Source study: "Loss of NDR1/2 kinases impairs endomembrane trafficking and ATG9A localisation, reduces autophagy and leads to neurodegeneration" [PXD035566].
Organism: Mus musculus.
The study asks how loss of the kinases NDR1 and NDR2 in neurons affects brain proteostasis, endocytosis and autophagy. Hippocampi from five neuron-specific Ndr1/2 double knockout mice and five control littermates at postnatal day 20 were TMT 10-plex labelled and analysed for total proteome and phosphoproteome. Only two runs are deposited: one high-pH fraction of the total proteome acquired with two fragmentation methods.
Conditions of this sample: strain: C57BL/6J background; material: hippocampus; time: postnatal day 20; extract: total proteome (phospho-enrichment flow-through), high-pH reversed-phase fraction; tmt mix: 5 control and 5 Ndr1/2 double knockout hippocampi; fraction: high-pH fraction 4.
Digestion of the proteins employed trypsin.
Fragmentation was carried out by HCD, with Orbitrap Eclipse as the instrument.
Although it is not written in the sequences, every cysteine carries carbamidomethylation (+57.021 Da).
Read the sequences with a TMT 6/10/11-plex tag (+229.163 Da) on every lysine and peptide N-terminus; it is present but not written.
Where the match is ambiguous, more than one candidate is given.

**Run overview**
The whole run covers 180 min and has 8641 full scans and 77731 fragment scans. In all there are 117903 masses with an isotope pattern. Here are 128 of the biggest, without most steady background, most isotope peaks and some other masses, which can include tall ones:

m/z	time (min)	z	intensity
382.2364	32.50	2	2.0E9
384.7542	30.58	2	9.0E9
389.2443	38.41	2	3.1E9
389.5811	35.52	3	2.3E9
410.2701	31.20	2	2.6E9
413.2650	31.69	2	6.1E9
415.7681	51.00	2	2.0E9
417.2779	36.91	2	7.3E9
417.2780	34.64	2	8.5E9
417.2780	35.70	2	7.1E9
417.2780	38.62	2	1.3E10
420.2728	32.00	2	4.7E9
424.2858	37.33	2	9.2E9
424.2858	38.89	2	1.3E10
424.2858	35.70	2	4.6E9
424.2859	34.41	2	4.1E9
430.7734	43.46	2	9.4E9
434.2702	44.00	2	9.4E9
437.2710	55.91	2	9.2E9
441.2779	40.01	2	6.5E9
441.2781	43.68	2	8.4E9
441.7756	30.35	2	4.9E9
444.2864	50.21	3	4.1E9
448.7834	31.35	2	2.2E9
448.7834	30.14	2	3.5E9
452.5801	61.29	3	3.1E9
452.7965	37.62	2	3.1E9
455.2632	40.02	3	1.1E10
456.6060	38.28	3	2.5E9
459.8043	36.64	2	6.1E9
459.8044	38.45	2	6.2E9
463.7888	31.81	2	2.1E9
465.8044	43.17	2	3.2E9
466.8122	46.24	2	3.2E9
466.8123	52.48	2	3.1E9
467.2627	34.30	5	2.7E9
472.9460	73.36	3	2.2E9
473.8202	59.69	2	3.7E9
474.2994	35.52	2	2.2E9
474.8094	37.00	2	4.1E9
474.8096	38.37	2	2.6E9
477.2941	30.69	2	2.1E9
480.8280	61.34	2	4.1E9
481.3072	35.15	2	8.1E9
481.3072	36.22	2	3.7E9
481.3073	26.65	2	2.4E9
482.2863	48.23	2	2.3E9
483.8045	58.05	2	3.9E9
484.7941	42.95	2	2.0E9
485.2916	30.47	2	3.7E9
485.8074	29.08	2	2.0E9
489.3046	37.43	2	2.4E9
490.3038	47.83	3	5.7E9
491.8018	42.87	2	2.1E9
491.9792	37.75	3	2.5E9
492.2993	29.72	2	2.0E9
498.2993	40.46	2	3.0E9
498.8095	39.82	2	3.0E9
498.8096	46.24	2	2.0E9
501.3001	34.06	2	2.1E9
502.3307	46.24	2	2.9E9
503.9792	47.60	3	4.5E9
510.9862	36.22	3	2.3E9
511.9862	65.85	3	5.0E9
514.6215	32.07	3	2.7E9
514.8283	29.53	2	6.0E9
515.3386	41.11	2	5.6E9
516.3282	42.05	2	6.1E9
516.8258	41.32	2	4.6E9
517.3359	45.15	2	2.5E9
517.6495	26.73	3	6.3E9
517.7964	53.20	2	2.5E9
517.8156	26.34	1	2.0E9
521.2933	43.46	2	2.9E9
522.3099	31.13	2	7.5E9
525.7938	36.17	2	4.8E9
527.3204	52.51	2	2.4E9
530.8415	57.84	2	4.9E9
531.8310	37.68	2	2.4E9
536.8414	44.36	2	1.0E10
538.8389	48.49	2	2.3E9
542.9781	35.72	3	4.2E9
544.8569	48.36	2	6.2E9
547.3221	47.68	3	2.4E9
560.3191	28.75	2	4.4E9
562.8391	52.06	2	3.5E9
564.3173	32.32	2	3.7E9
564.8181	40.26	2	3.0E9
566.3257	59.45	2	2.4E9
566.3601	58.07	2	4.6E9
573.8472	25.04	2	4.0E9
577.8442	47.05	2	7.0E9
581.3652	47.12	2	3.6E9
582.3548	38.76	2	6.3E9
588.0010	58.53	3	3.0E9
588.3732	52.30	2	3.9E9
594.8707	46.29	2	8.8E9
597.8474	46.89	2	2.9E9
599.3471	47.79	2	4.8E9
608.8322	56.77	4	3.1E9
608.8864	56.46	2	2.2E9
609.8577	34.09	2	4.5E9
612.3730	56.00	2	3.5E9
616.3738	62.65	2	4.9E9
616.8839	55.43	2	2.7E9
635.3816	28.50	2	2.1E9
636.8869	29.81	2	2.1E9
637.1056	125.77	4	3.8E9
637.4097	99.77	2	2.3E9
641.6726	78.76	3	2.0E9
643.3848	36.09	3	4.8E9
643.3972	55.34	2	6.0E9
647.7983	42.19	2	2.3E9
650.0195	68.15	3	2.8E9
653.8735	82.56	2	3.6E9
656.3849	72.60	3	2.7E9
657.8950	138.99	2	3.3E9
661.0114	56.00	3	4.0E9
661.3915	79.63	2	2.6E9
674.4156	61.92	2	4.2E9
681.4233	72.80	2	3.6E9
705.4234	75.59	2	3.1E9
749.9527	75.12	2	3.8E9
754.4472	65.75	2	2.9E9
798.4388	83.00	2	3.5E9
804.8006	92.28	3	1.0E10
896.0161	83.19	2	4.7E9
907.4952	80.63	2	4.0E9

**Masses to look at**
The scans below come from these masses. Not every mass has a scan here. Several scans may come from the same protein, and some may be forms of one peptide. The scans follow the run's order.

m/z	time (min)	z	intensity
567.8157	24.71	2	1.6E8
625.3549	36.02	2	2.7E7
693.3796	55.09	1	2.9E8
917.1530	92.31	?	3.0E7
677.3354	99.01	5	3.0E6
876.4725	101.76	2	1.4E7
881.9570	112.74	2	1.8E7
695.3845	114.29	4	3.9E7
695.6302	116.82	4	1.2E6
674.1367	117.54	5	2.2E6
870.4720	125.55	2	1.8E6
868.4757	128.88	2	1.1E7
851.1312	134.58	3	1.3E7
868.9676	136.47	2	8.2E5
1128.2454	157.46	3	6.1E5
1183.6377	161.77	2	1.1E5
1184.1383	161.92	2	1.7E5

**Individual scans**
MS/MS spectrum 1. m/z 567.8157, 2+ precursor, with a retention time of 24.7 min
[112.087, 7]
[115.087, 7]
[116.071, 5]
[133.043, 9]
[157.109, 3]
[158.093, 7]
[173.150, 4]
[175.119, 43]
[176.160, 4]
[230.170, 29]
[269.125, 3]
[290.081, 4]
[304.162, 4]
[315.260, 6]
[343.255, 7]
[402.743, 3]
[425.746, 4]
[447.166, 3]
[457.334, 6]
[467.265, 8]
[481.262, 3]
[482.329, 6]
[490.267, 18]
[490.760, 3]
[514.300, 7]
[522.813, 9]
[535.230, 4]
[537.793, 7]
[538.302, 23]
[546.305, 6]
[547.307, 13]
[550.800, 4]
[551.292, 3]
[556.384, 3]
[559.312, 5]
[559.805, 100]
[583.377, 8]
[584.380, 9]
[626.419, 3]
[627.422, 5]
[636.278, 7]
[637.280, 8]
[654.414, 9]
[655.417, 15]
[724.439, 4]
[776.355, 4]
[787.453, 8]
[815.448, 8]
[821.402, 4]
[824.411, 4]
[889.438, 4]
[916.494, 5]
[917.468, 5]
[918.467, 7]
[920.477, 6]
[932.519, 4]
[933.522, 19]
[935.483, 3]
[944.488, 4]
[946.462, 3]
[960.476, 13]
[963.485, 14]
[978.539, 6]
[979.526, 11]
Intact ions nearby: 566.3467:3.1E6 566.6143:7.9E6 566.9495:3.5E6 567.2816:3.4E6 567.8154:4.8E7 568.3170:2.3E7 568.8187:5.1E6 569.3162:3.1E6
Assignment: LRTACER (confidence 98%)
From: Heat shock cognate 71 kDa protein (Hspa8, P63017) (or a close relative)
Identified fragments:
ion	m/z
y1	175.12
y2	304.16
y4	535.23
y5	636.28
b1	343.26
y1-H2O	157.11
y1-NH3	158.09
y3-NH3	447.17
b2-NH3	482.33
b3-NH3	583.38
b4-NH3	654.41
a1	315.26
Imm-R-NH3	112.09
Imm-C(cam)	133.04
intact tag	230.17

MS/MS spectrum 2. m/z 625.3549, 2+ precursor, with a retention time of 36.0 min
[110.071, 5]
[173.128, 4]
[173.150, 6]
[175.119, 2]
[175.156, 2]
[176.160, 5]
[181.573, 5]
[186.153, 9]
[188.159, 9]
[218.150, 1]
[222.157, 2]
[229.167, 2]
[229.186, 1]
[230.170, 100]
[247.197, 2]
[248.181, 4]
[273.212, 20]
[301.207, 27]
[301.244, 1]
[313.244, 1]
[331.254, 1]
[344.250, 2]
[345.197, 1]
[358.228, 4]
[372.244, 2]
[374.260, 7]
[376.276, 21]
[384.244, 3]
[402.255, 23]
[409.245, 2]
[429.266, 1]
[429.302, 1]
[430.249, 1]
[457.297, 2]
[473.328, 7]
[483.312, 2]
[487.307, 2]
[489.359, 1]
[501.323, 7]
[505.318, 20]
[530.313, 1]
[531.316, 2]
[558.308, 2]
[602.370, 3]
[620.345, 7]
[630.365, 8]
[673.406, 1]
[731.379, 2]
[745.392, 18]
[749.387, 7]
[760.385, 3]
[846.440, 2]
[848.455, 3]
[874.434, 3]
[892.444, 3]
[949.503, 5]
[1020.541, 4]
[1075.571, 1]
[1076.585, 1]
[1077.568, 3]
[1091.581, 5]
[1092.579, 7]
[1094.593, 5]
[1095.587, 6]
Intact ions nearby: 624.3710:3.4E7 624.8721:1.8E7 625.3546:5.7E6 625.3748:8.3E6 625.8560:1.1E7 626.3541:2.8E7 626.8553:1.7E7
Assignment: ATVEDEK (confidence 99%)
From: Heat shock cognate 71 kDa protein (Hspa8, P63017)
Identified fragments:
ion	m/z
y1	376.28
y2	505.32
y3	620.35
y4	749.39
y5	848.46
y6	949.50
b1	301.21
b2	402.26
b3	501.32
b4	630.37
b5	745.39
b6	874.43
y2-H2O	487.31
y4-H2O	731.38
b2-H2O	384.24
b3-H2O	483.31
a1	273.21
a2	374.26
a3	473.33
a4	602.37
a6	846.44
intact tag	230.17

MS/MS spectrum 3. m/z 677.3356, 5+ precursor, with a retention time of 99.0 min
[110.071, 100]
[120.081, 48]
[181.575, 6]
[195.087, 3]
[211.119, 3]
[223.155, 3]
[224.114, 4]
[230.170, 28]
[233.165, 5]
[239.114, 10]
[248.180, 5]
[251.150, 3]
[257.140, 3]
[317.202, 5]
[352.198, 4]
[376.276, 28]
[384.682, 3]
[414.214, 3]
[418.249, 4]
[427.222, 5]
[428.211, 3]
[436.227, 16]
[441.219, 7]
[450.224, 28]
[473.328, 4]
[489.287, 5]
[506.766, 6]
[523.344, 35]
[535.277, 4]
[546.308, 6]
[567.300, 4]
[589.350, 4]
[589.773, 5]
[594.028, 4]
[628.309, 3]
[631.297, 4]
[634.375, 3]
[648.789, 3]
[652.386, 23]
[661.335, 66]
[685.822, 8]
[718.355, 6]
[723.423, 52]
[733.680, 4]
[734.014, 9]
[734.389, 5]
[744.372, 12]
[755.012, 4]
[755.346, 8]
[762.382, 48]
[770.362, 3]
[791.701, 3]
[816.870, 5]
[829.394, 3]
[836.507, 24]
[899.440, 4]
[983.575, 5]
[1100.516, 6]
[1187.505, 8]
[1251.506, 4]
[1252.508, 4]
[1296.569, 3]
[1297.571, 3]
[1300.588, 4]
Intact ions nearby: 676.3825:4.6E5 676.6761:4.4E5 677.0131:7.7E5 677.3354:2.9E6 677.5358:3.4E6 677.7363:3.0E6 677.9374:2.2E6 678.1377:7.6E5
Assignment: STAGDTHLGGEDFDNRM[Oxidation]VNHFIAEFK (confidence 99%)
From: Heat shock cognate 71 kDa protein (Hspa8, P63017)
Identified fragments:
ion	m/z
y1	376.28
y2	523.34
y3	652.39
y4	723.42
y5	836.51
y6	983.58
b1	317.20
b2	418.25
b3	489.29
b4	546.31
b5	661.34
b6	762.38
b7	899.44
b7++	450.22
b8++	506.77
b9++	535.28
b11++	628.31
b12++	685.82
b14++	816.87
b19+++	755.01
y3-H2O	634.38
b6-H2O	744.37
b7-H2O++	441.22
a6	734.39
TH-CO internal	211.12
HL-CO internal	223.16
TH internal	239.11
HL internal	251.15
THL internal	352.20
Imm-H	110.07
Imm-F	120.08
intact tag	230.17
b19+++ M+1	755.35

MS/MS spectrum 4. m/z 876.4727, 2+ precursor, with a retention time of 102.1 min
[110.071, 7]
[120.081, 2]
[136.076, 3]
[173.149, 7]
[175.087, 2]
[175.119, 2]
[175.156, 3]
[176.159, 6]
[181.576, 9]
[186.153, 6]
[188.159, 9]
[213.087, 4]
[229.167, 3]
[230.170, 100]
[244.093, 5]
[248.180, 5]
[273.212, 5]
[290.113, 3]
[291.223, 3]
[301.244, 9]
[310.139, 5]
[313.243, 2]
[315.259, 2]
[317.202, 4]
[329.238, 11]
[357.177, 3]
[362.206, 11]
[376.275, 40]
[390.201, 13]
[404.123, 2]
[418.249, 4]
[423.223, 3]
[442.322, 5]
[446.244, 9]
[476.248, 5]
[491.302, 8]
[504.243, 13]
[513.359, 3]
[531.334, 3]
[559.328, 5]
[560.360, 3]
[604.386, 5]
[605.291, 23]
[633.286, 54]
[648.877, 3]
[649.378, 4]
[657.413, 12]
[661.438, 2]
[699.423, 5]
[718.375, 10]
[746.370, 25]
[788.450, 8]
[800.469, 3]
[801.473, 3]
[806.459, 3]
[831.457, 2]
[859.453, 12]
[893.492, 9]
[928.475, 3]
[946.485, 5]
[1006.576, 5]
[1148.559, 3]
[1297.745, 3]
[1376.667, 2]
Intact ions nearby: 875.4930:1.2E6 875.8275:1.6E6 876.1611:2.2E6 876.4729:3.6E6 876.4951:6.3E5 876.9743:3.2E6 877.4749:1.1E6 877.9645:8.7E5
Assignment: CNEIISW[Oxidation]LDK (confidence 90%)
From: Heat shock cognate 71 kDa protein (Hspa8, P63017)
Identified fragments:
ion	m/z
y1	376.28
y2	491.30
y3	604.39
y4	806.46
y5	893.49
y6	1006.58
b1	390.20
b2	504.24
b3	633.29
b4	746.37
b5	859.45
b6	946.49
b7	1148.56
b9	1376.67
y4-H2O	788.45
b6-H2O	928.48
a1	362.21
a2	476.25
a3	605.29
a4	718.38
a5	831.46
NE internal	244.09
SW[Oxidation] internal	290.11
NEI internal	357.18
intact tag	230.17

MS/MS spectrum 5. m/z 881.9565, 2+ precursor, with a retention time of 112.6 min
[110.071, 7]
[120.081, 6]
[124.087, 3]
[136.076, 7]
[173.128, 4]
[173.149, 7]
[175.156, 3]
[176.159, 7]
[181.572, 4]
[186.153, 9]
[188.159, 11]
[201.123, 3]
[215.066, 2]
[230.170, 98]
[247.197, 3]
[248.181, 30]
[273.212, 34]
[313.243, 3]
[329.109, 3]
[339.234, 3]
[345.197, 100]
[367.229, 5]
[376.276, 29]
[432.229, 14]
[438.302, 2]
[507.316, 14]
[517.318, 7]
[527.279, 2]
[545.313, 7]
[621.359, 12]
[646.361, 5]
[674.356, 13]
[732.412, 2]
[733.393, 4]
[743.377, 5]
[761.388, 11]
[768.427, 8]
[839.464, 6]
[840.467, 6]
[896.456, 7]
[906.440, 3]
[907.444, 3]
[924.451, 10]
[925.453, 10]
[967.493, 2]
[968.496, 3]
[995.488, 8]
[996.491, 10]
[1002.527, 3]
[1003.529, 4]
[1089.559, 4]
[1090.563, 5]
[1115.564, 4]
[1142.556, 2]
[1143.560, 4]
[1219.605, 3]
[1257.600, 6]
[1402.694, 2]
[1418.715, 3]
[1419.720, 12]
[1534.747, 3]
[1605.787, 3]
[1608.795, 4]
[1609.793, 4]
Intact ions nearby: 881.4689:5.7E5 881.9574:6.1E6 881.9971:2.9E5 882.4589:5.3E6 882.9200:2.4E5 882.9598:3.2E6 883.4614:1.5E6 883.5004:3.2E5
Assignment: N[Deamidated]SLESYAFNMK (confidence 99%)
From: Heat shock cognate 71 kDa protein (Hspa8, P63017)
Identified fragments:
ion	m/z
y1	376.28
y2	507.32
y3	621.36
y4	768.43
y5	839.46
y6	1002.53
y7	1089.56
y10	1418.72
b1	345.20
b2	432.23
b3	545.31
b4	674.36
b5	761.39
b6	924.45
b7	995.49
b8	1142.56
b5-H2O	743.38
b6-H2O	906.44
a3	517.32
a4	646.36
a5	733.39
a6	896.46
a7	967.49
SL-CO internal	173.13
SL internal	201.12
Imm-F	120.08
Imm-Y	136.08
intact tag	230.17
y5 M+1	840.47
b6 M+1	925.45
a7 M+1	968.50
b7 M+1	996.49

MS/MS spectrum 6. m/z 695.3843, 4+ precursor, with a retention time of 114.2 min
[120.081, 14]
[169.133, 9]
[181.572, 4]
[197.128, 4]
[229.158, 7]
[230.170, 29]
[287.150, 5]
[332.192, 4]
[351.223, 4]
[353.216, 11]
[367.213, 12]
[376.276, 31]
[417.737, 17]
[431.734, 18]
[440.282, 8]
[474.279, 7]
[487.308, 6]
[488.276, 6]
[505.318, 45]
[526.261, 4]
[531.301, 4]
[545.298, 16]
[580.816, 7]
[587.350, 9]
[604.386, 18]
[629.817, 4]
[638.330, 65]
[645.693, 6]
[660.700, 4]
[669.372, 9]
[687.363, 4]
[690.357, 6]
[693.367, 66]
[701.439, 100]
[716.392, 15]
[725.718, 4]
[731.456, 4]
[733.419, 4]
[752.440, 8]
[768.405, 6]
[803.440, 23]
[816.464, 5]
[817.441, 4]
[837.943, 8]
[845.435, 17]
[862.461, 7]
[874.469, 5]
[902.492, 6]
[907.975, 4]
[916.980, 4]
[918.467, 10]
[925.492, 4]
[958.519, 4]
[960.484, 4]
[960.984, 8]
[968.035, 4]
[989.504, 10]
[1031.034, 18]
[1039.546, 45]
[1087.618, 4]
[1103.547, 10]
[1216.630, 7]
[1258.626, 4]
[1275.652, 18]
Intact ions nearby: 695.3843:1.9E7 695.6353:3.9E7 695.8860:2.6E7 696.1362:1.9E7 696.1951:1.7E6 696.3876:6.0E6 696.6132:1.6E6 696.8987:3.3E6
Assignment: ARFEELNADLFRGTLDPVEK (confidence 99%)
From: Heat shock cognate 71 kDa protein (Hspa8, P63017)
Identified fragments:
ion	m/z
y1	376.28
y2	505.32
y4	701.44
y4++	351.22
y5	816.46
y8	1087.62
y11++	752.44
y14++	902.49
b2++	229.16
b4	733.42
b4++	367.21
b5	862.46
b5++	431.73
b6++	488.28
b7++	545.30
b8++	580.82
b9	1275.65
b9++	638.33
b11++	768.41
b14++	925.49
b16++	1039.55
b16+++	693.37
b17+++	725.72
y2-H2O	487.31
b2-NH3	440.28
b3-NH3	587.35
b4-NH3	716.39
b5-NH3	845.44
b6-NH3	958.52
b9-NH3	1258.63
b9-NH3++	629.82
b12-NH3++	837.94
b14-NH3++	916.98
b16-NH3++	1031.03
PV-CO internal	169.13
PV internal	197.13
LFRG internal	474.28
Imm-F	120.08
intact tag	230.17

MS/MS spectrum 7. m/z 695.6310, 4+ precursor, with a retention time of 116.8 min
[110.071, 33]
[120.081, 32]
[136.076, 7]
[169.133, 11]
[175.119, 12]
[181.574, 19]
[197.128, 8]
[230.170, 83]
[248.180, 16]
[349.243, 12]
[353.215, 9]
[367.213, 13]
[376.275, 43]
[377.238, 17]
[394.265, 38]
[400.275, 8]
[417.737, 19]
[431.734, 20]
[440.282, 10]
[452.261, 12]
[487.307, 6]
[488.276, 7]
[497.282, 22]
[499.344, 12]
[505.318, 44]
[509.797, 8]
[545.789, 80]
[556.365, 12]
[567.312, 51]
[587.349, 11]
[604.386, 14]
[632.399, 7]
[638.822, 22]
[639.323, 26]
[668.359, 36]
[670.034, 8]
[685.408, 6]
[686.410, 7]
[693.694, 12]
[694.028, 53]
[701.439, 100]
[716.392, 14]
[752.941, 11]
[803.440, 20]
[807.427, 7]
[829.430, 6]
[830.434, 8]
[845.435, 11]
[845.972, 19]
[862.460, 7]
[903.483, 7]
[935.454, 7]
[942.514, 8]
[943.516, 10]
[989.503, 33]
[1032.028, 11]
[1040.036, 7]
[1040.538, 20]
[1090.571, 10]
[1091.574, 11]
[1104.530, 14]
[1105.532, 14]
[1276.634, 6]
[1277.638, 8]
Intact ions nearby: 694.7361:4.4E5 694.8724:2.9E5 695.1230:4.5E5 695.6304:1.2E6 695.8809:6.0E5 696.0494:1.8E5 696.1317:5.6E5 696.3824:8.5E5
Against scan 6, this peptide measures about 0.99 Da heavier. Shared peaks include scan 6's b4++, b5, b5++, b6++, y1, y2 and y4. Shifted by that mass, divided by the ion's charge: that scan's b7++ to 545.79, b9 to 1276.63, b9++ to 638.82, b16++ to 1040.04, b16+++ to 693.69.
Assignment: ARFEELN[Deamidated]ADLFRGTLDPVEK (confidence 90%)
From: Heat shock cognate 71 kDa protein (Hspa8, P63017)
Identified fragments:
ion	m/z
y1	376.28
y2	505.32
y4	701.44
b4++	367.21
b5	862.46
b5++	431.73
b6++	488.28
b7	1090.57
b7++	545.79
b9	1276.63
b9++	638.82
b16++	1040.04
b16+++	693.69
y2-H2O	487.31
b2-NH3	440.28
b3-NH3	587.35
b4-NH3	716.39
b5-NH3	845.44
Imm-F	120.08
intact tag	230.17
b9++ M+1	639.32
b7 M+1	1091.57
b9 M+1	1277.64

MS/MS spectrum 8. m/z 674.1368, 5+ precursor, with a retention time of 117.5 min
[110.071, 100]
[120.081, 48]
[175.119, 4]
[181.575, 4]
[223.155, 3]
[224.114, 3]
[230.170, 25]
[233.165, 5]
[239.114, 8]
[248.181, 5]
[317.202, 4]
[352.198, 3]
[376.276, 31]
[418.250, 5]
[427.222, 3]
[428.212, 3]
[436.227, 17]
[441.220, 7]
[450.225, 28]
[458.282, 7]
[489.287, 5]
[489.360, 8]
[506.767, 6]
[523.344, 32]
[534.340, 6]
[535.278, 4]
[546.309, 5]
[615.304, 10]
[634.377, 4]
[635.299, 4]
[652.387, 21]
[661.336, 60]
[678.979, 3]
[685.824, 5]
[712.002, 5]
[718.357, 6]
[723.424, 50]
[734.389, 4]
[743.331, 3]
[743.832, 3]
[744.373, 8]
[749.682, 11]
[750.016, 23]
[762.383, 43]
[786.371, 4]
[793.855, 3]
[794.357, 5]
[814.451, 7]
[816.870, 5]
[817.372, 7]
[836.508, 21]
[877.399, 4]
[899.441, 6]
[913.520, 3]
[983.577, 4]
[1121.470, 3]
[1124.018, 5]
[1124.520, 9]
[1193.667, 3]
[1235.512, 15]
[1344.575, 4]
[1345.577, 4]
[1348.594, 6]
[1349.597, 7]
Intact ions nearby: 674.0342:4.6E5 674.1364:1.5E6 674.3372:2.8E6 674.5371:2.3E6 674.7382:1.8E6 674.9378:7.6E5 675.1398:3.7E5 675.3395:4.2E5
Relative to scan 3, this peptide measures about 15.99 Da lighter. The peaks in common include scan 3's b12++, b14++, y1, y2, y3, y4, y5 and y6. Shifted by that mass, divided by the ion's charge: that scan's b19+++ to 749.68.
Assignment: STAGDTHLGGEDFDNRMVNHFIAEFK (confidence 99%)
From: Heat shock cognate 71 kDa protein (Hspa8, P63017)
Identified fragments:
ion	m/z
y1	376.28
y2	523.34
y3	652.39
y4	723.42
y5	836.51
y6	983.58
b1	317.20
b2	418.25
b3	489.29
b4	546.31
b5	661.34
b6	762.38
b7	899.44
b7++	450.23
b8++	506.77
b9++	535.28
b12++	685.82
b14++	816.87
b19++	1124.02
b19+++	749.68
y3-H2O	634.38
b6-H2O	744.37
b7-H2O++	441.22
a6	734.39
TH internal	239.11
THL internal	352.20
Imm-H	110.07
Imm-F	120.08
intact tag	230.17
b19+++ M+1	750.02
b14++ M+1	817.37
b19++ M+1	1124.52

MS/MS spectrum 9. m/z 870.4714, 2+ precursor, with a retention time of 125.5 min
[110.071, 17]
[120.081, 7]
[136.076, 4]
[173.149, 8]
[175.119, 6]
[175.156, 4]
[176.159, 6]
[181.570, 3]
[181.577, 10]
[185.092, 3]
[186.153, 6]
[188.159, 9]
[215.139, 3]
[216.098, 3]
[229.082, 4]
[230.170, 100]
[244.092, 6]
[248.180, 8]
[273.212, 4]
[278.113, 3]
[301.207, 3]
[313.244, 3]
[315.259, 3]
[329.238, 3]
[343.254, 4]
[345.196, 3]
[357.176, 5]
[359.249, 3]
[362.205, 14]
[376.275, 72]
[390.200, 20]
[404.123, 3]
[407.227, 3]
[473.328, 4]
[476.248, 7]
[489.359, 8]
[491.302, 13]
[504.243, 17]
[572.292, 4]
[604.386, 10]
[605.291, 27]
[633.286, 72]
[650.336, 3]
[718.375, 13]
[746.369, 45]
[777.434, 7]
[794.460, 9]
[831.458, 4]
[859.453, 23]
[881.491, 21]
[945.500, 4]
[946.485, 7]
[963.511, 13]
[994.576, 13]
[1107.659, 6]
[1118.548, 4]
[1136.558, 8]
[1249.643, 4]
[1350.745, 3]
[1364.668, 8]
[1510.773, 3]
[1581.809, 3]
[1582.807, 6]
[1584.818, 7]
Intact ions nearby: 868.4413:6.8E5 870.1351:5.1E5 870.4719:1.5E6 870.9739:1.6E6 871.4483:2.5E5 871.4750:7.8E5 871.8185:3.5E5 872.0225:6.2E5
Against scan 4, this peptide measures about 12.00 Da lighter. Recurring here: scan 4's b2, b3, b4, b5, b6, y1, y2 and y3. Moved by the same mass: scan 4's b7 to 1136.56, b9 to 1364.67, y4 to 794.46, y5 to 881.49, y6 to 994.58.
Assignment: CNEIISW[Trp->Kynurenin]LDK (confidence 90%)
From: Heat shock cognate 71 kDa protein (Hspa8, P63017)
Identified fragments:
ion	m/z
y1	376.28
y2	491.30
y3	604.39
y4	794.46
y5	881.49
y6	994.58
y7	1107.66
y9	1350.75
b1	390.20
b2	504.24
b3	633.29
b4	746.37
b5	859.45
b6	946.49
b7	1136.56
b8	1249.64
b9	1364.67
y1-NH3	359.25
y4-NH3	777.43
b7-H2O	1118.55
a1	362.21
a2	476.25
a3	605.29
a4	718.38
a5	831.46
NE-CO internal	216.10
NE internal	244.09
SW[Trp->Kynurenin] internal	278.11
NEI internal	357.18
intact tag	230.17

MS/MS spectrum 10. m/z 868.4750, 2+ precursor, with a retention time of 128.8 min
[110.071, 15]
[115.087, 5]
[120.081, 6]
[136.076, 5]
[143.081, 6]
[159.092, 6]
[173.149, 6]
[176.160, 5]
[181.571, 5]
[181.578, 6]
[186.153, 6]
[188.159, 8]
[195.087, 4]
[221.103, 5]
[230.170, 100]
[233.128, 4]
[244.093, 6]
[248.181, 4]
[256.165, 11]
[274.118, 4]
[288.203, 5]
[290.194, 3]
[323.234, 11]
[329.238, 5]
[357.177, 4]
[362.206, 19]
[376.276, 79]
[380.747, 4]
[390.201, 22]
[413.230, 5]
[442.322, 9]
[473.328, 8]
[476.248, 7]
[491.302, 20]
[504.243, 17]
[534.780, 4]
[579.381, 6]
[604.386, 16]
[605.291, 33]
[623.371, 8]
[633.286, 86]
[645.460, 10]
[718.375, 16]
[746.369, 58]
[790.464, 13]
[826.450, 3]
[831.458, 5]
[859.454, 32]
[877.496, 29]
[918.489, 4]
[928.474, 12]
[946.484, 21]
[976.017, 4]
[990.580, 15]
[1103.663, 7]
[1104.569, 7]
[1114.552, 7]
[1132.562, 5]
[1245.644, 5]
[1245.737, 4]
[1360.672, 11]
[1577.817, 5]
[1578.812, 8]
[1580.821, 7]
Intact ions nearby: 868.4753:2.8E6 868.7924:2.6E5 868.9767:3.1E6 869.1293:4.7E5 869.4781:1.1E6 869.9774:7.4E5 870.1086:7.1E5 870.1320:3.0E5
Relative to scan 9, the neutral mass is about 3.99 Da lighter. Recurring here: scan 9's b2, b3, b4, b5, b6, y1, y2 and y3. Shifted by that mass: scan 9's b7 to 1132.56, b8 to 1245.64, b9 to 1360.67, y4 to 790.46, y5 to 877.50.
Assignment: CNEIISWLDK (confidence 99%)
From: Heat shock cognate 71 kDa protein (Hspa8, P63017)
Identified fragments:
ion	m/z
y1	376.28
y2	491.30
y3	604.39
y4	790.46
y5	877.50
y6	990.58
y7	1103.66
b1	390.20
b2	504.24
b3	633.29
b4	746.37
b5	859.45
b6	946.48
b7	1132.56
b8	1245.64
b9	1360.67
b6-H2O	928.47
b7-H2O	1114.55
a1	362.21
a2	476.25
a3	605.29
a4	718.38
a5	831.46
a6	918.49
a7	1104.57
NE internal	244.09
SW internal	274.12
NEI internal	357.18
Imm-W	159.09
intact tag	230.17

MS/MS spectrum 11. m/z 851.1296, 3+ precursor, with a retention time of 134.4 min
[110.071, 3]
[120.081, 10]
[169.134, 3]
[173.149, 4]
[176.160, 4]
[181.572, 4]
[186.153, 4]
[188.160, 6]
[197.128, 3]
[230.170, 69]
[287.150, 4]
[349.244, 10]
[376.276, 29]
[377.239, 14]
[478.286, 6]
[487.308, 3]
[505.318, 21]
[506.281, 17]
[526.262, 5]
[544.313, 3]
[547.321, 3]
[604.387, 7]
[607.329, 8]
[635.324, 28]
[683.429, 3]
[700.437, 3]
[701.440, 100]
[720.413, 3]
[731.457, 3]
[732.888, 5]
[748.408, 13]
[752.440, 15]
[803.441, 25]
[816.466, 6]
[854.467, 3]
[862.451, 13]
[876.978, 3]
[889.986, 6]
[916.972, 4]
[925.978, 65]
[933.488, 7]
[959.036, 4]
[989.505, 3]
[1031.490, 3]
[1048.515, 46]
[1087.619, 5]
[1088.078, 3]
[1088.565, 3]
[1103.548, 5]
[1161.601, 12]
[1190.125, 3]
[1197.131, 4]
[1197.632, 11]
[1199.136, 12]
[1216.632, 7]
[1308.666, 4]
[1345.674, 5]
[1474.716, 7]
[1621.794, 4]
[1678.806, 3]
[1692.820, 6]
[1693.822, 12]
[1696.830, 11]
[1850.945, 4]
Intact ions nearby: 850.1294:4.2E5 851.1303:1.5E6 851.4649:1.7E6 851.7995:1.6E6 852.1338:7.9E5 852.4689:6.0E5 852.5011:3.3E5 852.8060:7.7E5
Compared with scan 6, the neutral mass is about 227.14 Da lighter. Recurring here: scan 6's y1, y2, y4, y5, y8 and y11++. Moved by the same mass, divided by the ion's charge: scan 6's b4 to 506.28 (b2 here), b5 to 635.32 (b3 here), b9 to 1048.52 (b7 here), b16++ to 925.98 (b14++ here).
Assignment: FEELNADLFRGTLDPVEK (confidence 99%)
From: Heat shock cognate 71 kDa protein (Hspa8, P63017)
Identified fragments:
ion	m/z
y1	376.28
y2	505.32
y3	604.39
y4	701.44
y5	816.47
y8	1087.62
y8++	544.31
y11++	752.44
y15++	959.04
y17++	1088.08
b1	377.24
b2	506.28
b3	635.32
b4	748.41
b5	862.45
b6	933.49
b7	1048.52
b8	1161.60
b9	1308.67
b10++	732.89
b14	1850.95
b14++	925.98
b17++	1088.57
y2-H2O	487.31
y4-H2O	683.43
b7-NH3	1031.49
b14-H2O++	916.97
a1	349.24
a2	478.29
a3	607.33
a4	720.41
PV-CO internal	169.13
PV internal	197.13
Imm-F	120.08
intact tag	230.17

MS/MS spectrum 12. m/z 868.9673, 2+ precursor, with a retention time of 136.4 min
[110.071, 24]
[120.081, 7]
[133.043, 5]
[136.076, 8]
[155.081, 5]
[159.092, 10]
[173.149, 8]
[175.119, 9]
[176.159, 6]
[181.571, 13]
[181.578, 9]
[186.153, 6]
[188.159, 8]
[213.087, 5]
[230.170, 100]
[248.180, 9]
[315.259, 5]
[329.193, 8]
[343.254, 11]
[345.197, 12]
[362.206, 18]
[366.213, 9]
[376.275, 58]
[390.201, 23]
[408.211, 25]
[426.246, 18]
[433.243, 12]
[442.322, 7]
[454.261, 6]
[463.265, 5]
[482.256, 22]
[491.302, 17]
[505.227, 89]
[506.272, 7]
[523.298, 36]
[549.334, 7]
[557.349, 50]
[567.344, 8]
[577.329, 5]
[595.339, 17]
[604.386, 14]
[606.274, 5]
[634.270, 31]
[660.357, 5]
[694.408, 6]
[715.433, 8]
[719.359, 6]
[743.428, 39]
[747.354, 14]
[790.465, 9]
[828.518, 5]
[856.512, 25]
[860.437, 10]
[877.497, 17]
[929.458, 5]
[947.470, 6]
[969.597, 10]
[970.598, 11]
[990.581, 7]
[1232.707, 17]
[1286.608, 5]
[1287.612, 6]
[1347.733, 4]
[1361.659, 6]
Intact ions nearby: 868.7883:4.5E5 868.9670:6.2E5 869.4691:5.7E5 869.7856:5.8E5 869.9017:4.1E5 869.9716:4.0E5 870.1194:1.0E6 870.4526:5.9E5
Compared with scan 10, the neutral mass is about 0.98 Da heavier. Recurring here: that scan's b1, y1, y2, y3, y4, y5 and y6. Shifted by that mass: scan 10's b2 to 505.23, b3 to 634.27, b4 to 747.35, b5 to 860.44, b6 to 947.47.
Assignment: CN[Deamidated]EIISWLDK (confidence 99%)
From: Heat shock cognate 71 kDa protein (Hspa8, P63017)
Identified fragments:
ion	m/z
y1	376.28
y2	491.30
y3	604.39
y4	790.47
y5	877.50
y6	990.58
y8	1232.71
y9	1347.73
b1	390.20
b2	505.23
b3	634.27
b4	747.35
b5	860.44
b6	947.47
b9	1361.66
b6-H2O	929.46
a1	362.21
a3	606.27
a4	719.36
Imm-C(cam)	133.04
Imm-W	159.09
intact tag	230.17

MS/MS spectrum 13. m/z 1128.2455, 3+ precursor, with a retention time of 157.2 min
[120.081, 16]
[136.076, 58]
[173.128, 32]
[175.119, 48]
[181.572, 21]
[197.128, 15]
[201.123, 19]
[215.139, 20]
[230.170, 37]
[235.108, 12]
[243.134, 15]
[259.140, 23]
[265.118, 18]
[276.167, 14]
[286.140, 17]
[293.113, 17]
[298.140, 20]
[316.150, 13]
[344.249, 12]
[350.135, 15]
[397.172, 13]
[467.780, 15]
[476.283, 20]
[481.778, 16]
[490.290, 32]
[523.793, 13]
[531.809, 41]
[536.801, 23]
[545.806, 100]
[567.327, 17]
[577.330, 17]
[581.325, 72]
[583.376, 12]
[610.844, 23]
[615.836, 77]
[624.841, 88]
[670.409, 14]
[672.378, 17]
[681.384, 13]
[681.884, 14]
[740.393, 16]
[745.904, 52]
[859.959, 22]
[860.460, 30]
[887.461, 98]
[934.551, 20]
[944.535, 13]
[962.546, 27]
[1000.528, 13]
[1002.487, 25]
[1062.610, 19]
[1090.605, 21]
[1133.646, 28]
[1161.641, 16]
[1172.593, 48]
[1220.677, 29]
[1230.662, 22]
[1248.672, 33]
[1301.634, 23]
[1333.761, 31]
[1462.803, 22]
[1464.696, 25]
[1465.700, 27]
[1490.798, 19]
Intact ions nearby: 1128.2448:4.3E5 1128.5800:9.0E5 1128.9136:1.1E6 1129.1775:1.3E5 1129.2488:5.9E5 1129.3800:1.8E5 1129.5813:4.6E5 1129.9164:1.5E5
Assignment: RTLSSSTQASIEIDSLYEGIDFYTSITR (confidence 99%)
From: Heat shock cognate 71 kDa protein (Hspa8, P63017)
Identified fragments:
ion	m/z
y1	175.12
y2	276.17
y4	476.28
y5	577.33
y6	740.39
y7	887.46
y8	1002.49
y10	1172.59
y11	1301.63
y12	1464.70
b7	962.55
b7++	481.78
b8	1090.61
b8++	545.81
b9	1161.64
b9++	581.33
b10	1248.67
b10++	624.84
b11++	681.38
b12	1490.80
b12++	745.90
b14++	859.96
y2-NH3	259.14
b3-NH3	583.38
b4-NH3	670.41
b7-H2O	944.54
b8-H2O++	536.80
b10-H2O	1230.66
b10-H2O++	615.84
b11-H2O++	672.38
a7	934.55
a8	1062.61
a9	1133.65
a10	1220.68
a12	1462.80
LS-CO internal	173.13
TL-H2O internal	197.13
LS internal	201.12
TL internal	215.14
IE internal	243.13
YT internal	265.12
GID internal	286.14
YE internal	293.11
IDS-H2O internal	298.14
IDS internal	316.15
YEG internal	350.14
Imm-F	120.08
Imm-Y	136.08
intact tag	230.17
b11++ M+1	681.88
b14++ M+1	860.46
y12 M+1	1465.70

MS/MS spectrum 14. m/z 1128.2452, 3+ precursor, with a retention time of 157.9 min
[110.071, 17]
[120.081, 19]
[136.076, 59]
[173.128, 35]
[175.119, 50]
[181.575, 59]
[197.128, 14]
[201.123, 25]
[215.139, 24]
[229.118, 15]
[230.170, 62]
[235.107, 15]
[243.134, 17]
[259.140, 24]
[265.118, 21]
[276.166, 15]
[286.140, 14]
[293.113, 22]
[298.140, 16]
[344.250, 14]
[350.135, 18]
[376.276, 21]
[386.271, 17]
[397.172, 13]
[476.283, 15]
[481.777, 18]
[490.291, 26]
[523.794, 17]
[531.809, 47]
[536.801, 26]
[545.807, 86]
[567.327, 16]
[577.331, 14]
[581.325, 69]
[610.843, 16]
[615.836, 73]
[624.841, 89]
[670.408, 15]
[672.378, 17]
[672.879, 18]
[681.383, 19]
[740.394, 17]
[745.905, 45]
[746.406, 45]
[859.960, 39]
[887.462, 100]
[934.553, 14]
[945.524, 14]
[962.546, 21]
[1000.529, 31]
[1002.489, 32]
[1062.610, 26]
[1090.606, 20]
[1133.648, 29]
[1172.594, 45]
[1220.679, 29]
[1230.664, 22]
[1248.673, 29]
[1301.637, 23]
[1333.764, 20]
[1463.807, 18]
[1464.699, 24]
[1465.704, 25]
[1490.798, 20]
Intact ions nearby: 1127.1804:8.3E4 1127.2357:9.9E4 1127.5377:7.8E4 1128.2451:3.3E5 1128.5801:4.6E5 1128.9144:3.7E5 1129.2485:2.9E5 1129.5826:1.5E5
The same precursor as scan 13. The peaks in common include that scan's y4, y5, y6, y7, y8, y10, y11 and y12.
Assignment: RTLSSSTQASIEIDSLYEGIDFYTSITR (confidence 99%)
From: Heat shock cognate 71 kDa protein (Hspa8, P63017)
Identified fragments:
ion	m/z
y1	175.12
y2	276.17
y4	476.28
y5	577.33
y6	740.39
y7	887.46
y8	1002.49
y10	1172.59
y11	1301.64
y12	1464.70
b1	386.27
b7	962.55
b7++	481.78
b8	1090.61
b8++	545.81
b9++	581.33
b10	1248.67
b10++	624.84
b11++	681.38
b12	1490.80
b12++	745.91
b14++	859.96
y2-NH3	259.14
b4-NH3	670.41
b7-NH3	945.52
b8-H2O++	536.80
b10-H2O	1230.66
b10-H2O++	615.84
b11-H2O++	672.38
a7	934.55
a8	1062.61
a10	1220.68
LS-CO internal	173.13
TL-H2O internal	197.13
LS internal	201.12
TL internal	215.14
ID internal	229.12
IE internal	243.13
YT internal	265.12
GID internal	286.14
YE internal	293.11
YEG internal	350.14
Imm-F	120.08
Imm-Y	136.08
intact tag	230.17
b11-H2O++ M+1	672.88
b12++ M+1	746.41
y12 M+1	1465.70

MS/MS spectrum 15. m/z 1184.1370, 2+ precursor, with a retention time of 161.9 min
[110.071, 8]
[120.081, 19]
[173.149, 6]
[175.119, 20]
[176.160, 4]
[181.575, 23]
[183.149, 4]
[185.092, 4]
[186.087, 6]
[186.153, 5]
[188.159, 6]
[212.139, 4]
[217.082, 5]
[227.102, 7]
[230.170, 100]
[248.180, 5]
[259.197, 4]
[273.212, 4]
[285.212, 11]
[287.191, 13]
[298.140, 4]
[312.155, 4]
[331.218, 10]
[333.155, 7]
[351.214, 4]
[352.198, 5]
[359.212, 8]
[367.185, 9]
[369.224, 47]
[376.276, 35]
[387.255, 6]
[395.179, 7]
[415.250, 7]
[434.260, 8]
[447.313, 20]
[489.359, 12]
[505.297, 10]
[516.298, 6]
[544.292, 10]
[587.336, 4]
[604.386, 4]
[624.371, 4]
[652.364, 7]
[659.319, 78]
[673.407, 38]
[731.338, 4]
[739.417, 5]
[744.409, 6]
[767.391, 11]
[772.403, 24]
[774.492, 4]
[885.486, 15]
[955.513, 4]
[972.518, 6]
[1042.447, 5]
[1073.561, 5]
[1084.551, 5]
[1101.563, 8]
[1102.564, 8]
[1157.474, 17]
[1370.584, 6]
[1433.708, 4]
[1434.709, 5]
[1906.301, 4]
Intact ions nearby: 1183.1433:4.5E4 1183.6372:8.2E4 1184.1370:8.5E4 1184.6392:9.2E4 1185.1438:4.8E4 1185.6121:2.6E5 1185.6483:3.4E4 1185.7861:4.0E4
Assignment: GQEDLLSEFGQFLPEAK via the M+1 peak (confidence 99%)
From: Paired amphipathic helix protein Sin3b (Sin3b, Q62141)
Identified fragments:
ion	m/z
y1	376.28
y2	447.31
y4	673.41
b1	287.19
b2	415.25
b3	544.29
b4	659.32
b5	772.40
b6	885.49
b7	972.52
b8	1101.56
b11	1433.71
a1	259.20
a2	387.26
a3	516.30
a5	744.41
a8	1073.56
PEA internal	298.14
FGQ internal	333.16
Imm-F	120.08
intact tag	230.17
b8 M+1	1102.56
b11 M+1	1434.71

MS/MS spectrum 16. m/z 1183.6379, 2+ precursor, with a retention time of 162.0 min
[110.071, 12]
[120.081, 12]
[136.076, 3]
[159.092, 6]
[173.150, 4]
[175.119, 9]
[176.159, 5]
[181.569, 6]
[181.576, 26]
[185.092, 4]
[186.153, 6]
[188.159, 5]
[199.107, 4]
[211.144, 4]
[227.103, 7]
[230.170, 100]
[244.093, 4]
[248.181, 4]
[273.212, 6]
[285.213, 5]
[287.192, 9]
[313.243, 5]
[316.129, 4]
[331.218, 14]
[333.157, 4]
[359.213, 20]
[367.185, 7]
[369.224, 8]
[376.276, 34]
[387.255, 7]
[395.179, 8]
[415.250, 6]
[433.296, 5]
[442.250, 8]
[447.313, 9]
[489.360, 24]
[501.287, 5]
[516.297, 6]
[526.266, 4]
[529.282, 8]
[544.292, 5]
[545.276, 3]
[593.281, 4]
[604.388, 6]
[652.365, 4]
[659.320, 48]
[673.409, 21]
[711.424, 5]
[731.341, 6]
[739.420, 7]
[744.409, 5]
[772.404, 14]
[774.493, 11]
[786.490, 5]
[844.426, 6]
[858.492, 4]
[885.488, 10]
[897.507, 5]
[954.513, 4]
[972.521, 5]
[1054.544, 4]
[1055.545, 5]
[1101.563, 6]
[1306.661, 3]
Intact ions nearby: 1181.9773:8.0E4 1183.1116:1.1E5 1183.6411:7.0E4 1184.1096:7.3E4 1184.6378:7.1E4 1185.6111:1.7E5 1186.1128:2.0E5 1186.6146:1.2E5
Assignment: GQEDLLSEFGQFLPEAK (confidence 99%)
From: Paired amphipathic helix protein Sin3b (Sin3b, Q62141)
Identified fragments:
ion	m/z
y1	376.28
y2	447.31
y4	673.41
y5	786.49
b1	287.19
b2	415.25
b3	544.29
b4	659.32
b5	772.40
b6	885.49
b7	972.52
b8	1101.56
b7-H2O	954.51
a2	387.26
a3	516.30
a5	744.41
FGQ internal	333.16
Imm-F	120.08
intact tag	230.17

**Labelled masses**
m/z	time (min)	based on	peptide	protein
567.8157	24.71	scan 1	LRTACER	Hspa8 (or a close relative)
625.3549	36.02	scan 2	ATVEDEK	Hspa8
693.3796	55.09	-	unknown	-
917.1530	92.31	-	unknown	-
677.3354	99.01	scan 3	STAGDTHLGGEDFDNRM[Oxidation]VNHFIAEFK	Hspa8
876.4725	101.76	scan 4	CNEIISW[Oxidation]LDK	Hspa8
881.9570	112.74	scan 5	N[Deamidated]SLESYAFNMK	Hspa8
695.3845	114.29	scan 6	ARFEELNADLFRGTLDPVEK	Hspa8
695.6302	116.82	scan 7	ARFEELN[Deamidated]ADLFRGTLDPVEK	Hspa8
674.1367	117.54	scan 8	STAGDTHLGGEDFDNRMVNHFIAEFK	Hspa8
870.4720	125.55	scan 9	CNEIISW[Trp->Kynurenin]LDK	Hspa8
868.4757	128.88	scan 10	CNEIISWLDK	Hspa8
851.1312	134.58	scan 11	FEELNADLFRGTLDPVEK	Hspa8
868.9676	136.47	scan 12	CN[Deamidated]EIISWLDK	Hspa8
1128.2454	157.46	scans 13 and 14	RTLSSSTQASIEIDSLYEGIDFYTSITR	Hspa8
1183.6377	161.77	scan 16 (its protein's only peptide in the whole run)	GQEDLLSEFGQFLPEAK	Sin3b (rests on one peptide)
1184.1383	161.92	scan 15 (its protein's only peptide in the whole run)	GQEDLLSEFGQFLPEAK via the M+1 peak	Sin3b (rests on one peptide)

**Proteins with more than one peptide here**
- Scans 1, 2, 3, 4, 5, 6, 7, 8, 9, 10, 11, 12, 13 and 14: 8 peptides of Heat shock cognate 71 kDa protein (Hspa8, P63017). These scans cover residues 221-246, 263-269, 272-319, 540-557 and 574-583 of its 646 residues. 1 of the peptides could also come from a close relative.